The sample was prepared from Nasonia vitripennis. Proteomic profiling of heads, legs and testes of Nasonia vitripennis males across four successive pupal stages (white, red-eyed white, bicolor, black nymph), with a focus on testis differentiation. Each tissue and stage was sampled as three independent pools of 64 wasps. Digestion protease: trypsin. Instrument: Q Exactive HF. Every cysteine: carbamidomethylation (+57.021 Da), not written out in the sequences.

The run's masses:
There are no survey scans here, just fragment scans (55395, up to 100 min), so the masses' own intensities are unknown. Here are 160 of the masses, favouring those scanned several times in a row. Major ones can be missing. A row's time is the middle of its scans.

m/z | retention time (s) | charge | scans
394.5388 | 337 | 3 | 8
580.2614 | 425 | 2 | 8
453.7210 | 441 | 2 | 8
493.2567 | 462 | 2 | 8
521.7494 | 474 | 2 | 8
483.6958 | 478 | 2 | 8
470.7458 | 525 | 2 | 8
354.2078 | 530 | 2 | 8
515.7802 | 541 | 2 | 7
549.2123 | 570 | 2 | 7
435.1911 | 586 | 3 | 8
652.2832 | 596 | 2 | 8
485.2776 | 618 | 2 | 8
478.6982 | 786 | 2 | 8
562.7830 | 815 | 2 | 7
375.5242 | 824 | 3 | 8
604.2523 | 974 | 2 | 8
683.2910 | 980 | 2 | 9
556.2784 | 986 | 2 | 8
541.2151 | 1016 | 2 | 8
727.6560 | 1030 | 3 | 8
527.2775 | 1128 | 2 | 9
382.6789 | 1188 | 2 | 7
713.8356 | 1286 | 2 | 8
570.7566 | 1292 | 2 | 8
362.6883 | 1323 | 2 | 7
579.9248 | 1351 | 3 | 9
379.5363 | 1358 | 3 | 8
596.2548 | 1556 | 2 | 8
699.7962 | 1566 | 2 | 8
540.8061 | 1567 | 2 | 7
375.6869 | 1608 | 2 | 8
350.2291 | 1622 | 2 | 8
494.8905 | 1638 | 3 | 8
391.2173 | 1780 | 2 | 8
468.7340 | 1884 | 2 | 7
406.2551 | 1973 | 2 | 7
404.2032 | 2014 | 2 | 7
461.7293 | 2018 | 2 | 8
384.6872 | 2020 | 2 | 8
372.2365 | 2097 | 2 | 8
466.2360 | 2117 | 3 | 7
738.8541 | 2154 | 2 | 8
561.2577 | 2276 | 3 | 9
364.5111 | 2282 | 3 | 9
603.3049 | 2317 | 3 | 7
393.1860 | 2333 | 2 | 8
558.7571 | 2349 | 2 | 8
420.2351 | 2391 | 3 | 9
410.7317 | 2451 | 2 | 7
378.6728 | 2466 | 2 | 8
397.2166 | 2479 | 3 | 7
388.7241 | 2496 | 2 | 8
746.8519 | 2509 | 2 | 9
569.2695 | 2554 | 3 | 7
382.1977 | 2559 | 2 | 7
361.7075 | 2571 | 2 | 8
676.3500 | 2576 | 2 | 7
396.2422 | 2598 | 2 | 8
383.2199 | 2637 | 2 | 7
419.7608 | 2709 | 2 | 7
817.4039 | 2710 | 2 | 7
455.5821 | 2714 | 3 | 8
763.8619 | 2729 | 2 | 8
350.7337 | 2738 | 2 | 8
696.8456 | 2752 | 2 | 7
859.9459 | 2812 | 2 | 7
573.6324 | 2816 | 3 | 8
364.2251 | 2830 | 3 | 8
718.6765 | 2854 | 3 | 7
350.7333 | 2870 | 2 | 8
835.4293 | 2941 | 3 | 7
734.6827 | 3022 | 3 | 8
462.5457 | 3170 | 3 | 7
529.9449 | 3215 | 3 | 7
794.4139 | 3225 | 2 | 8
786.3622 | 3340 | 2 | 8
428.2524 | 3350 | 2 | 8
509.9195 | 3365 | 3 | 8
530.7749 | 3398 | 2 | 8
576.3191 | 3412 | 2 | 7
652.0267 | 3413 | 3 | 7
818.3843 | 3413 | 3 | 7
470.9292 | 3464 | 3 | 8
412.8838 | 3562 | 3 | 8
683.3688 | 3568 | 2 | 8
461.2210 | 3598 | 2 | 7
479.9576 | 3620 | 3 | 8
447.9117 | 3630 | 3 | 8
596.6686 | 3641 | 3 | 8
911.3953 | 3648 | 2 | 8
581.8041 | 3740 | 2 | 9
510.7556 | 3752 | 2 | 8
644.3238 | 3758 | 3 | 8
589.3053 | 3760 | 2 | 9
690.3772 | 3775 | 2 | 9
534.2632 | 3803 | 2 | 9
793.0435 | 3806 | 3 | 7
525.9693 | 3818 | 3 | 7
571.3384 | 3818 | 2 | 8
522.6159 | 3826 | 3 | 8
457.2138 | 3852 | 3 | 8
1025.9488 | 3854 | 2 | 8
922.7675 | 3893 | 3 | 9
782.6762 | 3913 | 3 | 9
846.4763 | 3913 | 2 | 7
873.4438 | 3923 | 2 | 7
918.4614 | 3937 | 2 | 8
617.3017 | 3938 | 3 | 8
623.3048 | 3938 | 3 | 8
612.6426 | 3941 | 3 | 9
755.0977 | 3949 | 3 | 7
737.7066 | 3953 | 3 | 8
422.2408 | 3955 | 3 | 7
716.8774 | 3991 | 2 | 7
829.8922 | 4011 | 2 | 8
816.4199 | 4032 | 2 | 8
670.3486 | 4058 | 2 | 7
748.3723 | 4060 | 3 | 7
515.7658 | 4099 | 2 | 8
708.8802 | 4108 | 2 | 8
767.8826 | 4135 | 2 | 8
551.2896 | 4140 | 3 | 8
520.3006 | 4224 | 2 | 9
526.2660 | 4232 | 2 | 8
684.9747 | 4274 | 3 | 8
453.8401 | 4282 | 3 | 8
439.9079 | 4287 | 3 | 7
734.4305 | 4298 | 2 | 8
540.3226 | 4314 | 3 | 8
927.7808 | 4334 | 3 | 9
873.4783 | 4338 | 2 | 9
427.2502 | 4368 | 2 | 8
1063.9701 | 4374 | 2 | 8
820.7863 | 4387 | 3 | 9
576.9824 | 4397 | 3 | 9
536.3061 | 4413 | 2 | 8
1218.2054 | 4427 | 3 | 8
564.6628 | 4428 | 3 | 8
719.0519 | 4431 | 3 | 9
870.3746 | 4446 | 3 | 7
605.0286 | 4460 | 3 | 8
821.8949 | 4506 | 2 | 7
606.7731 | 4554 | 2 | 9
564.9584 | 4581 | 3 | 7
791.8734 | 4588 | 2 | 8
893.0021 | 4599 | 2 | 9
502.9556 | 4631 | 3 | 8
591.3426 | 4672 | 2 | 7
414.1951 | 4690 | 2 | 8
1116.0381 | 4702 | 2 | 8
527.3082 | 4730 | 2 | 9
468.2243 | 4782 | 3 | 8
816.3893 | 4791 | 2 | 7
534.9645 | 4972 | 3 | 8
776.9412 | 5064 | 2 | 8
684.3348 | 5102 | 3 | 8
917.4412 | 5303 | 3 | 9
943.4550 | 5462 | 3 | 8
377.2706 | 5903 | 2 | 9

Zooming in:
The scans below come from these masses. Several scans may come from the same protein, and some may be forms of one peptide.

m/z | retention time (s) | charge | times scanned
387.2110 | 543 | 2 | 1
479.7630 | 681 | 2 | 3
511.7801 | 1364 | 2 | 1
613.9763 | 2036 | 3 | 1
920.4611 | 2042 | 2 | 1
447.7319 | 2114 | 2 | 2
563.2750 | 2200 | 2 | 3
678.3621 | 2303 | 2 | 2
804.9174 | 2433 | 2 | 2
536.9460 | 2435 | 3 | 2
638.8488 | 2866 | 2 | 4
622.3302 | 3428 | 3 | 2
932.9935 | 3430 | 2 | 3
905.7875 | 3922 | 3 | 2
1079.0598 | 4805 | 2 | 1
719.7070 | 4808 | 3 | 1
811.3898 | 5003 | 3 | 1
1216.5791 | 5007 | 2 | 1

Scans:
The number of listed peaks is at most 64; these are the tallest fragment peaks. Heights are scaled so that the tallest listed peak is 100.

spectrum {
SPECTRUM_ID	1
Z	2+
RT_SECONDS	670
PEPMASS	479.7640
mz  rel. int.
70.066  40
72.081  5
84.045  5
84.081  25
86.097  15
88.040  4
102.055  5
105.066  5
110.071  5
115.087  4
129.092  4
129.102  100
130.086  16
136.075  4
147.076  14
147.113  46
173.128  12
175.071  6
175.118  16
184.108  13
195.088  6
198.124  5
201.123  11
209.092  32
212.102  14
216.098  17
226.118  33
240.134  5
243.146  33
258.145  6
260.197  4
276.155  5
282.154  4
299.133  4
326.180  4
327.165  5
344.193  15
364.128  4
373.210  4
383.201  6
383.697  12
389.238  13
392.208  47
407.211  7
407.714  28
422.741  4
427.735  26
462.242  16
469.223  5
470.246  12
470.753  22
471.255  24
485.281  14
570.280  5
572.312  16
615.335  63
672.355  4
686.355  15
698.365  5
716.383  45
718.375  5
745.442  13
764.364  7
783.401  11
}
Candidate peptides:
* NKTPELEK (very high, 99%)
Protein: Apolipophorin-III (A0A7M7G3C1)
Ion assignments: 129.102 is y1-H2O | 615.335 is y5 | 147.113 is y1 | 716.383 is y6 | 70.066 is imm P | 243.146 is b2 | 226.118 is b2-NH3 | 84.081 is imm K-NH3 | 471.255 is precursor-NH3 2+ | 130.086 is y1-NH3 | 344.193 is b3 | 86.097 is imm L/I | 389.238 is y3 | 258.145 is y2-H2O | 276.155 is y2 | 698.365 is y6-H2O | 84.045 is imm E-H2O | 102.055 is imm E | 327.165 is b3-NH3 | 422.741 is y7 2+ | 326.180 is b3-H2O

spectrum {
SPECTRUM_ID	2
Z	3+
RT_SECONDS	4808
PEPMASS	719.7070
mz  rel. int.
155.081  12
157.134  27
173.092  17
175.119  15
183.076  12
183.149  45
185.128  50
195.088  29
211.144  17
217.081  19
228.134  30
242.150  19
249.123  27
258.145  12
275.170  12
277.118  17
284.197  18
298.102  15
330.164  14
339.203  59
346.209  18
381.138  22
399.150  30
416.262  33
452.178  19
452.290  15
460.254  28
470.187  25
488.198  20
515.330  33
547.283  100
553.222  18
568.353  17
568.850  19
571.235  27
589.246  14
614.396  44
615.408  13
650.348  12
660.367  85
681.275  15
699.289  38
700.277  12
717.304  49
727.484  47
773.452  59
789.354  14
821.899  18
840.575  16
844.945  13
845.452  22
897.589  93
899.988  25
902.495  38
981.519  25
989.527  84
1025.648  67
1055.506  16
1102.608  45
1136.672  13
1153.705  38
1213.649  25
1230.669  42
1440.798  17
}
Candidate peptides:
* EADTATQPIQLSELISNAQK (very high, 99%)
Protein: Apolipophorin-III (A0A7M7G3C1)
Ion assignments: 547.283 is y5 | 660.367 is y6 | 989.527 is y9 | 773.452 is y7 | 339.203 is int. QPI | 717.304 is b7 | 183.149 is int. PI-CO | 1102.608 is y10 | 1230.669 is y11 | 902.495 is y8 | 699.289 is b7-H2O | 399.150 is b4-H2O | 460.254 is y4 | 571.235 is b6-H2O | 470.187 is b5-H2O | 1213.649 is y11-NH3 | 488.198 is b5 | 242.150 is int. IQ | 217.081 is int. DT | 346.209 is y3 | 1440.798 is y13 | 211.144 is int. PI | 173.092 is a2 | 1055.506 is b10 | 452.290 is int. PIQL | 298.102 is b3-H2O | 589.246 is b6 | 330.164 is int. LSE | 700.277 is b7-NH3 | 258.145 is y2-NH3 | 183.076 is b2-H2O | 275.170 is y2

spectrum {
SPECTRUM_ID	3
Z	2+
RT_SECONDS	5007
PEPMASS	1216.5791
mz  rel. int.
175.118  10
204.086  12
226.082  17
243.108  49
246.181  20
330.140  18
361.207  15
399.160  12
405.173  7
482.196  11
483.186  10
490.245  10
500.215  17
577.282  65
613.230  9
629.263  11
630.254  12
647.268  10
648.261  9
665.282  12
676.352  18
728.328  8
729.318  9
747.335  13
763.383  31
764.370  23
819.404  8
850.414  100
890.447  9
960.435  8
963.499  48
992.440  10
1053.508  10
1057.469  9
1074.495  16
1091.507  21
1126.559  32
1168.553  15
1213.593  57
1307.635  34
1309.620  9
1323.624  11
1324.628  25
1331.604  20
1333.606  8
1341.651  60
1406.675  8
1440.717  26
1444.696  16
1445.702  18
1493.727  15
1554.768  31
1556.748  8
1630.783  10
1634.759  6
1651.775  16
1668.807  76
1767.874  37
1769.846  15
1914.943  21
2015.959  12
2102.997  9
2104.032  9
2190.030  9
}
Candidate peptides:
* NQSSTFVNNVQSYISSVSEDVK (very high, 99%)
Protein: Apolipophorin-III (A0A7M7G3C1)
Ion assignments: 850.414 is y8 | 1668.807 is y15 | 577.282 is y5 | 1341.651 is y12 | 1213.593 is y11 | 243.108 is b2 | 963.499 is y9 | 1767.874 is y16 | 1126.559 is y10 | 763.383 is y7 | 1554.768 is y14 | 1440.717 is y13 | 1324.628 is y12-NH3 | 1091.507 is b10 | 1914.943 is y17 | 246.181 is y2 | 676.352 is y6 | 330.140 is b3 | 226.082 is b2-NH3 | 500.215 is b5-H2O | 1651.775 is b15-H2O | 361.207 is y3 | 747.335 is b7-NH3 | 399.160 is b4-H2O | 665.282 is b6 | 490.245 is y4 | 992.440 is b9 | 648.261 is b6-NH3

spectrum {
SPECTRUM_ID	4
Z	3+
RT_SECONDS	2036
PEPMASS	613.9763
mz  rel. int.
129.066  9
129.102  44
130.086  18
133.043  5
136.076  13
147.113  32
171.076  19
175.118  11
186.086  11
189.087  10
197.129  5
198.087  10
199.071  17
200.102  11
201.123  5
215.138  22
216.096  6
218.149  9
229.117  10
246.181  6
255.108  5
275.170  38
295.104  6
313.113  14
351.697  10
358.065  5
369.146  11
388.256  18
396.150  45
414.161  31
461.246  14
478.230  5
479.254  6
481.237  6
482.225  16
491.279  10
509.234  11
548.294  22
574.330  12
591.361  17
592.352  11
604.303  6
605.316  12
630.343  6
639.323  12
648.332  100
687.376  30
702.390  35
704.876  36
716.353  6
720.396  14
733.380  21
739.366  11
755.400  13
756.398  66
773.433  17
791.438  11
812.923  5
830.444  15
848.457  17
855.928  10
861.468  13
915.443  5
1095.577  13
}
Candidate peptides:
* ESNTIAESFKQNSGTVK (very high, 99%)
Protein: Apolipophorin-III (A0A7M7G3C1)
Ion assignments: 648.332 is y12 2+ | 129.102 is y1-H2O | 704.876 is y13 2+ | 147.113 is y1 | 414.161 is b4-H2O | 548.294 is y10 2+ | 733.380 is y7 | 130.086 is y1-NH3 | 199.071 is b2-H2O | 313.113 is b3-H2O | 1095.577 is y10 | 861.468 is y8 | 755.400 is y14 2+ | 639.323 is y12-H2O 2+ | 605.316 is y6 | 491.279 is y5 | 855.928 is y16 2+ | 189.087 is a2 | 246.181 is y2 | 716.353 is y7-NH3 | 604.303 is y11-NH3 2+

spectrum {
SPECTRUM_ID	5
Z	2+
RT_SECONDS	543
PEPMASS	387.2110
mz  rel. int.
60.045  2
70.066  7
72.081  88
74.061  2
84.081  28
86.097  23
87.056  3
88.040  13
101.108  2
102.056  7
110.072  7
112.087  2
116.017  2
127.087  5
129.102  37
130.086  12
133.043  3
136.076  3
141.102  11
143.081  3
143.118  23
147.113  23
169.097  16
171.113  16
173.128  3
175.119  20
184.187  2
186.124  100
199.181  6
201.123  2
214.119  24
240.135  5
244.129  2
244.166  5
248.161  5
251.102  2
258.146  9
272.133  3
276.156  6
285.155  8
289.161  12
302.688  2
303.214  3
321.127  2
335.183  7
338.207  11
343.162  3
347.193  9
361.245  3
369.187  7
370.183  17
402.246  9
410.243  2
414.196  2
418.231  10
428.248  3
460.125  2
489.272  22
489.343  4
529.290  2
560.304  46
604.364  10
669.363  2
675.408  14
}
Candidate peptides:
* NVAAAAEK (very high, 99%)
Protein: Apolipophorin-III (A0A7M7G3C1)
Ion assignments: 186.124 is a2 | 72.081 is imm V | 560.304 is y6 | 129.102 is y1-H2O | 84.081 is imm K-NH3 | 214.119 is b2 | 147.113 is y1 | 489.272 is y5 | 130.086 is y1-NH3 | 418.231 is y4 | 347.193 is y3 | 258.146 is y2-H2O | 285.155 is b3 | 102.056 is imm E | 276.156 is y2 | 143.081 is int. AA | 343.162 is int. AAAE | 87.056 is a1 | 101.108 is imm K
Probable second peptide in the scan: VADKLTK/2 at m/z 387.74, with 171.113 is b2 | 248.161 is y2 | 361.245 is y3 | 489.343 is y4 | 604.364 is y5 | 675.408 is y6

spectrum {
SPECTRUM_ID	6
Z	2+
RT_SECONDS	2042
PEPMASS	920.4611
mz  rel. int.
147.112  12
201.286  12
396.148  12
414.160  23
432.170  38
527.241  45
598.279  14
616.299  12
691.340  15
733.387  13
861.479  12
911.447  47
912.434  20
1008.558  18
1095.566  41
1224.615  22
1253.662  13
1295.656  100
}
Same neutral mass as scan 4, in a different charge state and at about the same time. Recurring here: scan 4's y1, y7, y8 and y10.
Candidate peptides:
* ESNTIAESFKQNSGTVK (very high, 99%)
Protein: Apolipophorin-III (A0A7M7G3C1)
Ion assignments: 1295.656 is y12 | 911.447 is precursor-H2O 2+ | 527.241 is b5-H2O | 1095.566 is y10 | 432.170 is b4 | 414.160 is b4-H2O | 1224.615 is y11 | 1008.558 is y9 | 598.279 is b6-H2O | 733.387 is y7 | 861.479 is y8 | 147.112 is y1 | 616.299 is b6

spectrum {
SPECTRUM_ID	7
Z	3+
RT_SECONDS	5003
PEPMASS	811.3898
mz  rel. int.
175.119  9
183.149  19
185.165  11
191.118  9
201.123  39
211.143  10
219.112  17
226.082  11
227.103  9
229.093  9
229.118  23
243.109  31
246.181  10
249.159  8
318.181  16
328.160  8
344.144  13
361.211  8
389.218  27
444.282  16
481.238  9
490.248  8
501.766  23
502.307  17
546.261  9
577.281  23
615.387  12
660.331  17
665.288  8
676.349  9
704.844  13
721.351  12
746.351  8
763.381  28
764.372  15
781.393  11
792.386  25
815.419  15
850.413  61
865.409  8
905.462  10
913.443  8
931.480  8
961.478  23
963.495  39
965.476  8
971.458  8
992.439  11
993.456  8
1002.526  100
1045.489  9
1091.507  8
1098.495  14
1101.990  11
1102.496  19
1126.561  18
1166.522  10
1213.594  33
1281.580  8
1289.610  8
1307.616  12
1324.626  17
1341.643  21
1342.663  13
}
The same neutral mass as scan 3, at another charge and at about the same time. The peaks in common include scan 3's y5, y6, y7, y8, y9, y10, y11 and y12.
Candidate peptides:
* NQSSTFVNNVQSYISSVSEDVK (very high, 99%)
Protein: Apolipophorin-III (A0A7M7G3C1)
Ion assignments: 850.413 is y8 | 963.495 is y9 | 1213.594 is y11 | 243.109 is b2 | 763.381 is y7 | 577.281 is y5 | 1341.643 is y12 | 1126.561 is y10 | 1324.626 is y12-NH3 | 344.144 is int. EDV | 226.082 is b2-NH3 | 992.439 is b9 | 246.181 is y2 | 676.349 is y6 | 328.160 is int. VNN | 665.288 is b6 | 746.351 is b7-H2O | 1091.507 is b10 | 490.248 is y4 | 361.211 is y3

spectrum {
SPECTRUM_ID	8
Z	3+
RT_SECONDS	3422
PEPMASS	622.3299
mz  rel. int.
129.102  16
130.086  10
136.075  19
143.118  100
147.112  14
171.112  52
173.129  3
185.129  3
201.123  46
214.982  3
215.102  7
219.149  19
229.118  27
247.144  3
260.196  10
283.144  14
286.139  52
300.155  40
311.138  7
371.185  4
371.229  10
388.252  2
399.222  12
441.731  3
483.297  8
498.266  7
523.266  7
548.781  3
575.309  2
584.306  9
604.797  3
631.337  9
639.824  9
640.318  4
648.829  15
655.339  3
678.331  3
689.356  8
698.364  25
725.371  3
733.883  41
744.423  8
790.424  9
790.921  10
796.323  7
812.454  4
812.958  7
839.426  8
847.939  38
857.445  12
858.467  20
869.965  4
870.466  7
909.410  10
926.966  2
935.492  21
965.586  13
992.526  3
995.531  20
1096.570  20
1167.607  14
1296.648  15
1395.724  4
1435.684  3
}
Candidate peptides:
* AVDIAVEATHNLNEQLK (very high, 99%)
Protein: Apolipophorin-III (A0A7M7G3C1)
Ion assignments: 143.118 is a2 | 286.139 is b3 | 171.112 is b2 | 201.123 is int. DI-CO | 733.883 is y13 2+ | 300.155 is int. DIA | 847.939 is y15 2+ | 229.118 is int. DI | 698.364 is b7 | 858.467 is y7 | 1096.570 is y9 | 995.531 is y8 | 129.102 is y1-H2O | 1296.648 is y11 | 648.829 is y11 2+ | 147.112 is y1 | 1167.607 is y10 | 399.222 is b4 | 371.229 is y3-NH3 | 130.086 is y1-NH3 | 260.196 is y2 | 790.921 is y14 2+ isotope | 631.337 is y5 | 639.824 is y11-H2O 2+ | 790.424 is y14 2+ | 584.306 is y10 2+ | 744.423 is y6 | 839.426 is y15-NH3 2+ | 689.356 is y12-H2O 2+ | 498.266 is y8 2+ | 215.102 is int. VD | 1395.724 is y12 | 640.318 is y11-NH3 2+ | 725.371 is y13-NH3 2+ | 185.129 is int. IA | 575.309 is y10-H2O 2+ | 388.252 is y3

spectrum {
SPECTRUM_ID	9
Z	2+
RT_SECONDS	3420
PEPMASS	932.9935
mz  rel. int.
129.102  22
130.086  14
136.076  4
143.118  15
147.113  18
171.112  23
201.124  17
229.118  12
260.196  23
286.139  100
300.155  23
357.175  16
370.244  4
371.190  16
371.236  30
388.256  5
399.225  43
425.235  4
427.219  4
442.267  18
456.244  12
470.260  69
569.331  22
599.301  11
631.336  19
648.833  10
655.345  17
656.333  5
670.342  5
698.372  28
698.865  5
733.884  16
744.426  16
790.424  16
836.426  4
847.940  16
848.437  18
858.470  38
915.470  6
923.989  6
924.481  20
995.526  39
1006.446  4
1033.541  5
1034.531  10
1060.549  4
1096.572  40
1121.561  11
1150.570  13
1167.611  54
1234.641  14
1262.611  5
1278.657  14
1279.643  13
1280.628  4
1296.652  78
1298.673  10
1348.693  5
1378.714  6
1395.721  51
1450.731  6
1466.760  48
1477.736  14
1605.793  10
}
The same neutral mass as scan 8, at another charge and at about the same time. Recurring here: that scan's y9, y10, y11, y11 2+, y12, y13 2+, y14 2+ and y15 2+.
Candidate peptides:
* AVDIAVEATHNLNEQLK (very high, 99%)
Protein: Apolipophorin-III (A0A7M7G3C1)
Ion assignments: 286.139 is b3 | 1296.652 is y11 | 470.260 is b5 | 1167.611 is y10 | 1395.721 is y12 | 1466.760 is y13 | 399.225 is b4 | 1096.572 is y9 | 995.526 is y8 | 858.470 is y7 | 698.372 is b7 | 171.112 is b2 | 300.155 is int. DIA | 260.196 is y2 | 129.102 is y1-H2O | 569.331 is b6 | 924.481 is precursor-NH3 2+ | 631.336 is y5 | 442.267 is a5 | 848.437 is y15 2+ isotope | 147.113 is y1 | 201.124 is int. DI-CO | 790.424 is y14 2+ | 733.884 is y13 2+ | 371.190 is int. EQL | 357.175 is int. LNE | 847.940 is y15 2+ | 744.426 is y6 | 143.118 is a2 | 1477.736 is b14 | 1278.657 is y11-H2O | 130.086 is y1-NH3 | 1234.641 is b12 | 1279.643 is y11-NH3 | 1150.570 is y10-NH3 | 229.118 is int. DI | 1121.561 is b11 | 1605.793 is b15 | 648.833 is y11 2+ | 1378.714 is y12-NH3 | 923.989 is precursor-H2O 2+ | 388.256 is y3 | 1348.693 is b13 | 370.244 is y3-H2O

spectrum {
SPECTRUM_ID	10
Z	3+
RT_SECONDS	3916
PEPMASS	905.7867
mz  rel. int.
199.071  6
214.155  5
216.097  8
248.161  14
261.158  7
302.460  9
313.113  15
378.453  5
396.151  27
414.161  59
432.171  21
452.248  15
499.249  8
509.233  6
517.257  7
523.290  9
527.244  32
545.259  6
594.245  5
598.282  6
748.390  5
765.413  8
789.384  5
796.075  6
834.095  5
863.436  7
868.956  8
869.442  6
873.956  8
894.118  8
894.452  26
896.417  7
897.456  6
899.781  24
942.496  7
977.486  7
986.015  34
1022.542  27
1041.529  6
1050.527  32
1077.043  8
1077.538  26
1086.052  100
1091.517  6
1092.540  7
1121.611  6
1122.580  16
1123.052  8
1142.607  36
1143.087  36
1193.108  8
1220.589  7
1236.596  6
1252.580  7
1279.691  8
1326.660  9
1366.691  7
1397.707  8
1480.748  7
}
Compared with scan 4, this peptide measures about 875.43 Da heavier. Moved by the same mass, divided by the ion's charge: scan 4's y1 to 1022.542 (y9 here), y2 to 1121.611 (y10 here), y6 to 1480.748 (y14 here), y10 2+ to 986.015 (y18 2+ here), y12 2+ to 1086.052 (y20 2+ here).
Candidate peptides:
* ESNTIAESFKQNSGTVKEEIAGFTK (very high, 99%)
Protein: Apolipophorin-III (A0A7M7G3C1)
Ion assignments: 1086.052 is y20 2+ | 414.161 is b4-H2O | 1142.607 is y21 2+ | 986.015 is y18 2+ | 527.244 is b5-H2O | 1050.527 is y19 2+ | 1022.542 is y9 | 1077.538 is y20-NH3 2+ | 894.452 is y8 | 899.781 is precursor-H2O 3+ | 432.171 is b4 | 313.113 is b3-H2O | 452.248 is y4 | 248.161 is y2 | 523.290 is y5 | 868.956 is y16 2+ | 216.097 is int. NT | 765.413 is y7 | 1279.691 is y12 | 1193.108 is y22 2+ | 1077.043 is y20-H2O 2+ | 942.496 is y17 2+ | 517.257 is a5 | 1480.748 is y14 | 977.486 is y18-NH3 2+ | 1041.529 is y19-H2O 2+ | 598.282 is b6-H2O | 199.071 is b2-H2O | 545.259 is b5 | 1121.611 is y10 | 748.390 is y7-NH3

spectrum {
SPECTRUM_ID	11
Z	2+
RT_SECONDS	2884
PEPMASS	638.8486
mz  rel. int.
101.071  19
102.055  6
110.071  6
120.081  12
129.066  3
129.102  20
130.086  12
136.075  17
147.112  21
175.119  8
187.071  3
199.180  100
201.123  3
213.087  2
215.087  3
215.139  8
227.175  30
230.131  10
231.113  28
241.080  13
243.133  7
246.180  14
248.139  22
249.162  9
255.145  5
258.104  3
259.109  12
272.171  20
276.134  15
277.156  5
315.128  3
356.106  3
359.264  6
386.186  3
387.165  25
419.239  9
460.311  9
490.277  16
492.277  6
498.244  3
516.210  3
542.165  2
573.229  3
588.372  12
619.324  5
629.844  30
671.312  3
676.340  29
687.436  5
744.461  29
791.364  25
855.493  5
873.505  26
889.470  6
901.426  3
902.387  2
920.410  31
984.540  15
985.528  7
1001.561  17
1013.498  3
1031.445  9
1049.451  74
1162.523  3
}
Candidate peptides:
* QFQEGVQTLVK (very high, 99%)
Protein: Apolipophorin-III (A0A7M7G3C1)
Ion assignments: 629.844 is precursor-H2O 2+ | 744.461 is y7 | 873.505 is y8 | 387.165 is b3-NH3 | 248.139 is a2 | 147.112 is y1 | 129.102 is y1-H2O | 101.071 is a1 | 1001.561 is y9 | 984.540 is y9-NH3 | 276.134 is b2 | 246.180 is y2 | 120.081 is imm F | 588.372 is y5 | 259.109 is b2-NH3 | 130.086 is y1-NH3 | 460.311 is y4 | 492.277 is y9-H2O 2+ | 102.055 is imm E | 359.264 is y3 | 855.493 is y8-H2O | 687.436 is y6 | 1013.498 is b9-H2O | 315.128 is int. QEG | 516.210 is b4-NH3 | 386.186 is b3-H2O | 671.312 is b6-H2O | 573.229 is b5-NH3
Probable second peptide in the scan: LIEEDGEAFPR/2 at m/z 638.31, with 175.119 is y1 | 227.175 is b2 | 272.171 is y2 | 419.239 is y3 | 490.277 is y4 | 676.340 is y6 | 791.364 is y7 | 920.410 is y8 | 1049.451 is y9

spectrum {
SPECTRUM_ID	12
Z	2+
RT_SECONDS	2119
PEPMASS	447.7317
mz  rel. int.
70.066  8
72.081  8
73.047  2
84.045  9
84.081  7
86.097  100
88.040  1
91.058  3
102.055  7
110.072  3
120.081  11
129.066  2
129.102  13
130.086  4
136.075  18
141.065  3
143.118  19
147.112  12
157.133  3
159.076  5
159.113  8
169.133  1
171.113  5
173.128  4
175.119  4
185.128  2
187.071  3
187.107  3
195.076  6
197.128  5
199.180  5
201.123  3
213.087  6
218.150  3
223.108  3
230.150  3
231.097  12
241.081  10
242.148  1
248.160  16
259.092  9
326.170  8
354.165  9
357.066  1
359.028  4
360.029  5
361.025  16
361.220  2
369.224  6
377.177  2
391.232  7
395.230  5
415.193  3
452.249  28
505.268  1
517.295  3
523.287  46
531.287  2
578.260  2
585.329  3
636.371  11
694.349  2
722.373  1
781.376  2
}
Relative to scan 10, this peptide measures about 1820.89 Da lighter. Shared peaks include that scan's y2, y4 and y5.
Candidate peptides:
* EEIAGFTK (very high, 99%)
Protein: Apolipophorin-III (A0A7M7G3C1)
Ion assignments: 86.097 is imm L/I | 523.287 is y5 | 452.249 is y4 | 248.160 is y2 | 129.102 is y1-H2O | 231.097 is a2 | 147.112 is y1 | 636.371 is y6 | 120.081 is imm F | 241.081 is b2-H2O | 259.092 is b2 | 84.045 is imm E-H2O | 354.165 is b3-H2O | 84.081 is imm K-NH3 | 102.055 is a1 | 395.230 is y3 | 130.086 is y1-NH3 | 230.150 is y2-H2O | 157.133 is int. IA-CO | 185.128 is int. IA | 129.066 is int. AG | 242.148 is int. IAG

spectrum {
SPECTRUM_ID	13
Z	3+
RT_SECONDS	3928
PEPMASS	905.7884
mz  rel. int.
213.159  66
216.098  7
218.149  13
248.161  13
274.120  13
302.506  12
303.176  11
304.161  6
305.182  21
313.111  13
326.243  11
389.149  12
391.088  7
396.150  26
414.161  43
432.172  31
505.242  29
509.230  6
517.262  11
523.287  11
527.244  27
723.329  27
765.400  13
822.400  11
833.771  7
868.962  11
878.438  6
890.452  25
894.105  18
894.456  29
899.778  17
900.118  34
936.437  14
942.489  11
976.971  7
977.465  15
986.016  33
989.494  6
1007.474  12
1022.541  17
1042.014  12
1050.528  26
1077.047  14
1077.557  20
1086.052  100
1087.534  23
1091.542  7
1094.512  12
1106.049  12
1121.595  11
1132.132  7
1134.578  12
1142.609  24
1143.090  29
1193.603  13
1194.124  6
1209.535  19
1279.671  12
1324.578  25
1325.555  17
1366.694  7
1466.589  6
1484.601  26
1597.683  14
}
The same precursor as scan 10 and at about the same time. Recurring here: that scan's y9, y12, y16 2+, y17 2+, y18 2+, y19 2+, y20 2+ and y21 2+.
Candidate peptides:
* ESNTIAESFKQNSGTVKEEIAGFTK (very high, 99%)
Protein: Apolipophorin-III (A0A7M7G3C1)
Ion assignments: 1086.052 is y20 2+ | 414.161 is b4-H2O | 900.118 is precursor-NH3 3+ | 986.016 is y18 2+ | 432.172 is b4 | 894.456 is y8 | 527.244 is b5-H2O | 1050.528 is y19 2+ | 1142.609 is y21 2+ | 1077.557 is y20-NH3 2+ | 1022.541 is y9 | 899.778 is precursor-H2O 3+ | 1077.047 is y20-H2O 2+ | 248.161 is y2 | 765.400 is y7 | 313.111 is b3-H2O | 1042.014 is y19-NH3 2+ | 1279.671 is y12 | 868.962 is y16 2+ | 942.489 is y17 2+ | 523.287 is y5 | 216.098 is int. NT

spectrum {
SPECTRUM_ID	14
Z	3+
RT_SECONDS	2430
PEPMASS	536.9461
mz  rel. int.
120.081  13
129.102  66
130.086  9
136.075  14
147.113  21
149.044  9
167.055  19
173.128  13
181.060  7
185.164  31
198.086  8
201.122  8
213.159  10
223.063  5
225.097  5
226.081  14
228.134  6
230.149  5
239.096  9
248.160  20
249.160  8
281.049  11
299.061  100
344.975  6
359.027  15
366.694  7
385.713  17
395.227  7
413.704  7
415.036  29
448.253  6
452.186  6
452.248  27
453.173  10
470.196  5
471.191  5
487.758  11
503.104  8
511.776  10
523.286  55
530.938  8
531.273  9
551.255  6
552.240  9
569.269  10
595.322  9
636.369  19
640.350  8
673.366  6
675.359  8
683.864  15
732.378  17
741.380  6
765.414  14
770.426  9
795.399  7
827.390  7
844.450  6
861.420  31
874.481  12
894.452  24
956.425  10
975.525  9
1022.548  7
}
Compared with scan 12, this peptide measures about 714.37 Da heavier. Recurring here: scan 12's y1, y2, y3, y4, y5 and y6.
Candidate peptides:
* QNSGTVKEEIAGFTK (very high, 99%)
Protein: Apolipophorin-III (A0A7M7G3C1)
Ion assignments: 129.102 is y1-H2O | 523.286 is y5 | 452.248 is y4 | 894.452 is y8 | 147.113 is y1 | 248.160 is y2 | 636.369 is y6 | 732.378 is y14-NH3 2+ | 683.864 is y13 2+ | 765.414 is y7 | 226.081 is b2-NH3 | 120.081 is imm F | 956.425 is b9-NH3 | 569.269 is b6-H2O | 511.776 is y9 2+ | 130.086 is y1-NH3 | 531.273 is precursor-NH3 3+ | 640.350 is y12 2+ | 530.938 is precursor-H2O 3+ | 1022.548 is y9 | 395.227 is y3 | 827.390 is b8-NH3 | 413.704 is b8-H2O 2+ | 225.097 is b2-H2O | 230.149 is y2-H2O | 470.196 is b5-H2O

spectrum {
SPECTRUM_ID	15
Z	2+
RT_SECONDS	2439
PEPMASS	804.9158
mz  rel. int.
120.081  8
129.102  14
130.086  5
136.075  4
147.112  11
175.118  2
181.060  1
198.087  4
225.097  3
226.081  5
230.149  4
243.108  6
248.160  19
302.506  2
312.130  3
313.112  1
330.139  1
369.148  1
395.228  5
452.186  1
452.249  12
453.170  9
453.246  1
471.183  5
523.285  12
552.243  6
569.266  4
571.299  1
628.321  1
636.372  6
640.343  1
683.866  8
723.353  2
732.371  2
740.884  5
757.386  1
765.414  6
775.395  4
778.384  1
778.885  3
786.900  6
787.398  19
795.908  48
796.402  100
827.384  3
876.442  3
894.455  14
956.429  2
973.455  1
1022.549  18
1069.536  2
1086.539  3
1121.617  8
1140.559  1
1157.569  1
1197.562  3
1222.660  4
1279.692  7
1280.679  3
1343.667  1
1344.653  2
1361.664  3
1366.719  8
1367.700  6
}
The same neutral mass as scan 14, at another charge and at about the same time. Recurring here: scan 14's y4, y5, y6, y7, y8, y9, y12 2+ and y13 2+.
Candidate peptides:
* QNSGTVKEEIAGFTK (very high, 99%)
Protein: Apolipophorin-III (A0A7M7G3C1)
Ion assignments: 796.402 is precursor-NH3 2+ | 795.908 is precursor-H2O 2+ | 248.160 is y2 | 1022.549 is y9 | 894.455 is y8 | 129.102 is y1-H2O | 523.285 is y5 | 452.249 is y4 | 147.112 is y1 | 1121.617 is y10 | 683.866 is y13 2+ | 120.081 is imm F | 1366.719 is y13 | 1279.692 is y12 | 243.108 is b2 | 765.414 is y7 | 636.372 is y6 | 395.228 is y3 | 740.884 is y14 2+ | 226.081 is b2-NH3 | 471.183 is b5-NH3 | 130.086 is y1-NH3 | 569.266 is b6-H2O | 230.149 is y2-H2O | 1222.660 is y11 | 1361.664 is b13 | 225.097 is b2-H2O | 312.130 is b3-H2O | 827.384 is b8-NH3 | 1197.562 is b12-NH3 | 876.442 is y8-H2O | 1086.539 is b10 | 732.371 is y14-NH3 2+ | 723.353 is b14-NH3 2+ | 956.429 is b9-NH3 | 1140.559 is b11-NH3 | 973.455 is b9 | 640.343 is y12 2+ | 313.112 is b3-NH3 | 330.139 is b3 | 1157.569 is b11 | 369.148 is b4-H2O | 1343.667 is b13-H2O

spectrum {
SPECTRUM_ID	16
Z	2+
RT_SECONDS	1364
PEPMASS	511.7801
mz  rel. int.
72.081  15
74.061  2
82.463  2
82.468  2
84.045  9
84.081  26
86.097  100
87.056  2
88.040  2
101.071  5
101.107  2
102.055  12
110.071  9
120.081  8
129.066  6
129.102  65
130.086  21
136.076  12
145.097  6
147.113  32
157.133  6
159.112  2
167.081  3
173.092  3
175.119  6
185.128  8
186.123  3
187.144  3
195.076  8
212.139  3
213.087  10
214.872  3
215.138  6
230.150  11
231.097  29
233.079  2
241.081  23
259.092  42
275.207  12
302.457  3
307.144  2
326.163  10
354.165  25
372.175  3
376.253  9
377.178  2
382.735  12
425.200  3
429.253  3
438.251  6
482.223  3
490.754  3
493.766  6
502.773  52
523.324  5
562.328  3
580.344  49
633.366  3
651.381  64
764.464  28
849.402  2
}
Compared with scan 12, the neutral mass is about 128.10 Da heavier. The peaks in common include scan 12's b2 and y1. Shifted by that mass: that scan's y2 to 376.253 (y3 here), y3 to 523.324 (y4 here), y4 to 580.344 (y5 here), y5 to 651.381 (y6 here), y6 to 764.464 (y7 here).
Candidate peptides:
* EEIAGFTKK (very high, 99%)
Protein: Apolipophorin-III (A0A7M7G3C1)
Ion assignments: 86.097 is imm L/I | 129.102 is y1-H2O | 651.381 is y6 | 502.773 is precursor-H2O 2+ | 580.344 is y5 | 259.092 is b2 | 147.113 is y1 | 231.097 is a2 | 764.464 is y7 | 84.081 is imm K-NH3 | 354.165 is b3-H2O | 241.081 is b2-H2O | 130.086 is y1-NH3 | 102.055 is a1 | 275.207 is y2 | 382.735 is y7 2+ | 230.150 is int. TK | 376.253 is y3 | 84.045 is imm E-H2O | 120.081 is imm F | 185.128 is int. IA | 157.133 is int. IA-CO | 129.066 is int. AG | 438.251 is y8-H2O 2+ | 101.071 is int. AG-CO | 523.324 is y4 | 425.200 is b4-H2O | 212.139 is int. TK-H2O | 372.175 is b3 | 482.223 is b5-H2O | 562.328 is y5-H2O | 633.366 is y6-H2O | 101.107 is imm K | 377.178 is int. AGFT | 74.061 is imm T

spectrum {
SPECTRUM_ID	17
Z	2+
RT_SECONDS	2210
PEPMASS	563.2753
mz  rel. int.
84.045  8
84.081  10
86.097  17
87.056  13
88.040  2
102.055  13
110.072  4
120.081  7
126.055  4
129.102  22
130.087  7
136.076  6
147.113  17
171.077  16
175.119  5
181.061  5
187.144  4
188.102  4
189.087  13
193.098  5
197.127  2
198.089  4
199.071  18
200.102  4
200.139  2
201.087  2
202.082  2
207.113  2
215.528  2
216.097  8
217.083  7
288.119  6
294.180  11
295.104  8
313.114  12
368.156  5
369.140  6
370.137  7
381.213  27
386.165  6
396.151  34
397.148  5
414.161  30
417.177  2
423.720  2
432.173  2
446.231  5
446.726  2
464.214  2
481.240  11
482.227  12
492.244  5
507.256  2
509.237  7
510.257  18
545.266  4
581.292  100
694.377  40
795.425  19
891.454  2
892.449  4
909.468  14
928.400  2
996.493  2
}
Relative to scan 6, this peptide measures about 714.37 Da lighter. Shared peaks include that scan's b4 and y1. Shifted by that mass: that scan's y9 to 294.180 (y2 here), y11 to 510.257 (y4 here), y12 to 581.292 (y5 here).
Candidate peptides:
* ESNTIAESFK (very high, 99%)
Protein: Apolipophorin-III (A0A7M7G3C1)
Ion assignments: 581.292 is y5 | 694.377 is y6 | 414.161 is b4-H2O | 381.213 is y3 | 129.102 is y1-H2O | 795.425 is y7 | 510.257 is y4 | 199.071 is b2-H2O | 147.113 is y1 | 86.097 is imm L/I | 909.468 is y8 | 87.056 is imm N | 102.055 is a1 | 189.087 is a2 | 313.114 is b3-H2O | 294.180 is y2 | 84.081 is imm K-NH3 | 216.097 is int. NT | 84.045 is imm E-H2O | 217.083 is b2 | 130.087 is y1-NH3 | 120.081 is imm F | 288.119 is int. AES | 446.231 is y8-H2O 2+ | 492.244 is y4-H2O | 188.102 is int. NT-CO | 892.449 is y8-NH3 | 198.089 is int. NT-H2O | 432.173 is b4 | 202.082 is int. SN | 996.493 is y9 | 891.454 is y8-H2O | 201.087 is int. AE | 446.726 is y8-NH3 2+

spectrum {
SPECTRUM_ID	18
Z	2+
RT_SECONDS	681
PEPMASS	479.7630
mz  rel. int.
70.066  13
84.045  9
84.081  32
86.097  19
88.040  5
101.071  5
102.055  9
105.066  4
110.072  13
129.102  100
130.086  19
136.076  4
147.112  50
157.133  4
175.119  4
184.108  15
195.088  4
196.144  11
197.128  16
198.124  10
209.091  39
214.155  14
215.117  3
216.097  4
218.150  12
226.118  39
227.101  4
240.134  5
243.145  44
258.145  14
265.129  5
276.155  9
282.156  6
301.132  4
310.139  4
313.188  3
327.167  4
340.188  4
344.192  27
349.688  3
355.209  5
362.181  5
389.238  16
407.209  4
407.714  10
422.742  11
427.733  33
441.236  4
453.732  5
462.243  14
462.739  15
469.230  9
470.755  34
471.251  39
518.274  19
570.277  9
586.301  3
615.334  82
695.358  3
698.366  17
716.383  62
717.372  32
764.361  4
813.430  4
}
The same precursor as scan 1 and at about the same time. Shared peaks include that scan's b2, b3, y1, y2, y3, y5, y6 and y7 2+.
Candidate peptides:
* NKTPELEK (very high, 99%)
Protein: Apolipophorin-III (A0A7M7G3C1)
Ion assignments: 129.102 is y1-H2O | 615.334 is y5 | 716.383 is y6 | 147.112 is y1 | 243.145 is b2 | 226.118 is b2-NH3 | 209.091 is int. PE-H2O | 471.251 is precursor-NH3 2+ | 470.755 is precursor-H2O 2+ | 84.081 is imm K-NH3 | 344.192 is b3 | 86.097 is imm L/I | 130.086 is y1-NH3 | 698.366 is y6-H2O | 389.238 is y3 | 258.145 is y2-H2O | 70.066 is imm P | 422.742 is y7 2+ | 84.045 is imm E-H2O | 469.230 is int. PELE | 102.055 is imm E | 276.155 is y2 | 327.167 is b3-NH3 | 340.188 is int. PEL | 227.101 is int. PE | 441.236 is int. TPEL | 349.688 is y6-H2O 2+

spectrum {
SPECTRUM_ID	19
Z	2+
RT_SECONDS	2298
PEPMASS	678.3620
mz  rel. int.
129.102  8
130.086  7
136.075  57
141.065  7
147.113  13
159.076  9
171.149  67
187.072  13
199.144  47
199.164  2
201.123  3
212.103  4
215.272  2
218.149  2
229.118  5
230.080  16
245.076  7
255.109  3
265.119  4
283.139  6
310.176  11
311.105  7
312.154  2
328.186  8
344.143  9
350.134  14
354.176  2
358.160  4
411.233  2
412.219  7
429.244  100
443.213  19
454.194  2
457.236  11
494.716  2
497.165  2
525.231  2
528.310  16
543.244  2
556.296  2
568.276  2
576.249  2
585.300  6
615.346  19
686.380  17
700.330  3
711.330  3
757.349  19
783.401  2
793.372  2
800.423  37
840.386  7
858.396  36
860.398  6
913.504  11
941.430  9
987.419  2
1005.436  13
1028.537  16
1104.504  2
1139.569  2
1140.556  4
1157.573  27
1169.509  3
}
Candidate peptides:
* VVEDINASVPNAK (very high, 99%)
Protein: Apolipophorin-III (A0A7M7G3C1)
Ion assignments: 429.244 is y4 | 171.149 is a2 | 199.144 is b2 | 800.423 is y8 | 1157.573 is y11 | 615.346 is y6 | 443.213 is b4 | 686.380 is y7 | 1028.537 is y10 | 528.310 is y5 | 147.113 is y1 | 310.176 is b3-H2O | 913.504 is y9 | 344.143 is int. VED | 159.076 is int. AS | 328.186 is b3 | 129.102 is y1-H2O | 412.219 is y4-NH3 | 130.086 is y1-NH3 | 245.076 is int. ED | 141.065 is int. AS-H2O | 283.139 is int. PNA | 229.118 is int. VE | 1140.556 is y11-NH3 | 358.160 is int. EDI | 212.103 is int. PN | 201.123 is y2-NH3 | 1139.569 is y11-H2O | 411.233 is y4-H2O | 783.401 is y8-NH3 | 218.149 is y2 | 556.296 is b5
Probable second peptide in the scan: GEYM(+15.99)TGDQFYK/2 at m/z 677.78, with 187.072 is b2 | 350.134 is b3 | 497.165 is b4 | 585.300 is y4 | 700.330 is y5 | 757.349 is y6 | 858.396 is y7 | 1005.436 is y8

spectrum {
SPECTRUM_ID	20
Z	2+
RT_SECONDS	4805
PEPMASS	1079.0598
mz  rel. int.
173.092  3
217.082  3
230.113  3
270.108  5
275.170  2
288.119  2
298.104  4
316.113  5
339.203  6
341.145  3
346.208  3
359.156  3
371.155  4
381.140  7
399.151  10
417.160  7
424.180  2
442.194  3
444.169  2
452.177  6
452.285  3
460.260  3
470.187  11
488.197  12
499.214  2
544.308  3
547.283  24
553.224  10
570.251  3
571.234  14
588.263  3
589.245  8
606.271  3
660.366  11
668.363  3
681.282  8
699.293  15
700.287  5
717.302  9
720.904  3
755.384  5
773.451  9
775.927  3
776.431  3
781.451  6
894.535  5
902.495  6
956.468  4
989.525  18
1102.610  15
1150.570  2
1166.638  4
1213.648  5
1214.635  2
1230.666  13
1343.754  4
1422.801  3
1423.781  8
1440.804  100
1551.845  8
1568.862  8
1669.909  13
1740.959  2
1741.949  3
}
Same neutral mass as scan 2, in a different charge state and at about the same time. Recurring here: scan 2's y5, y6, y7, y8, y9, y10, y11 and y13.
Candidate peptides:
* EADTATQPIQLSELISNAQK (very high, 99%)
Protein: Apolipophorin-III (A0A7M7G3C1)
Ion assignments: 1440.804 is y13 | 547.283 is y5 | 989.525 is y9 | 699.293 is b7-H2O | 1102.610 is y10 | 571.234 is b6-H2O | 1669.909 is y15 | 1230.666 is y11 | 488.197 is b5 | 470.187 is b5-H2O | 660.366 is y6 | 399.151 is b4-H2O | 773.451 is y7 | 717.302 is b7 | 1423.781 is y13-NH3 | 1568.862 is y14 | 589.245 is b6 | 1551.845 is y14-NH3 | 417.160 is b4 | 902.495 is y8 | 339.203 is int. QPI | 1213.648 is y11-NH3 | 316.113 is b3 | 298.104 is b3-H2O | 1343.754 is y12 | 346.208 is y3 | 1741.949 is y16 isotope | 173.092 is a2 | 230.113 is int. TQ | 720.904 is y13 2+ | 776.431 is y14-H2O 2+ isotope | 217.082 is int. DT | 668.363 is int. PIQLSE | 359.156 is int. ADTA | 1422.801 is y13-H2O | 452.285 is int. PIQL | 775.927 is y14-H2O 2+ | 1740.959 is y16 | 288.119 is a3 | 1150.570 is b11-H2O | 275.170 is y2

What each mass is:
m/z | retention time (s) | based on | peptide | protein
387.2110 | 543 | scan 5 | NVAAAAEK | Apolipophorin-III (A0A7M7G3C1)
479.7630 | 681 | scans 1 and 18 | NKTPELEK | Apolipophorin-III (A0A7M7G3C1)
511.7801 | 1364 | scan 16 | EEIAGFTKK | Apolipophorin-III (A0A7M7G3C1)
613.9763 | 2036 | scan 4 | ESNTIAESFKQNSGTVK | Apolipophorin-III (A0A7M7G3C1)
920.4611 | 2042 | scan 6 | ESNTIAESFKQNSGTVK | Apolipophorin-III (A0A7M7G3C1)
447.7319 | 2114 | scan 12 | EEIAGFTK | Apolipophorin-III (A0A7M7G3C1)
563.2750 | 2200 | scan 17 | ESNTIAESFK | Apolipophorin-III (A0A7M7G3C1)
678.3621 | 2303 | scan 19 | VVEDINASVPNAK | Apolipophorin-III (A0A7M7G3C1)
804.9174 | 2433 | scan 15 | QNSGTVKEEIAGFTK | Apolipophorin-III (A0A7M7G3C1)
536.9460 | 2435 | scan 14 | QNSGTVKEEIAGFTK | Apolipophorin-III (A0A7M7G3C1)
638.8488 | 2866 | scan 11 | QFQEGVQTLVK | Apolipophorin-III (A0A7M7G3C1)
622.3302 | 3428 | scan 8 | AVDIAVEATHNLNEQLK | Apolipophorin-III (A0A7M7G3C1)
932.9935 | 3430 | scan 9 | AVDIAVEATHNLNEQLK | Apolipophorin-III (A0A7M7G3C1)
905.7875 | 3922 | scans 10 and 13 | ESNTIAESFKQNSGTVKEEIAGFTK | Apolipophorin-III (A0A7M7G3C1)
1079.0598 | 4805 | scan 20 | EADTATQPIQLSELISNAQK | Apolipophorin-III (A0A7M7G3C1)
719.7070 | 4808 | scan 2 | EADTATQPIQLSELISNAQK | Apolipophorin-III (A0A7M7G3C1)
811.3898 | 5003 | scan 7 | NQSSTFVNNVQSYISSVSEDVK | Apolipophorin-III (A0A7M7G3C1)
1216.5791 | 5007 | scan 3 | NQSSTFVNNVQSYISSVSEDVK | Apolipophorin-III (A0A7M7G3C1)

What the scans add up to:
- Scans 1, 2, 3, 4, 5, 6, 7, 8, 9, 10, 11, 12, 13, 14, 15, 16, 17, 18, 19 and 20: 13 peptides of Apolipophorin-III (A0A7M7G3C1). These scans cover residues 20-39, 66-95, 107-119 and 128-189 of its 191 residues.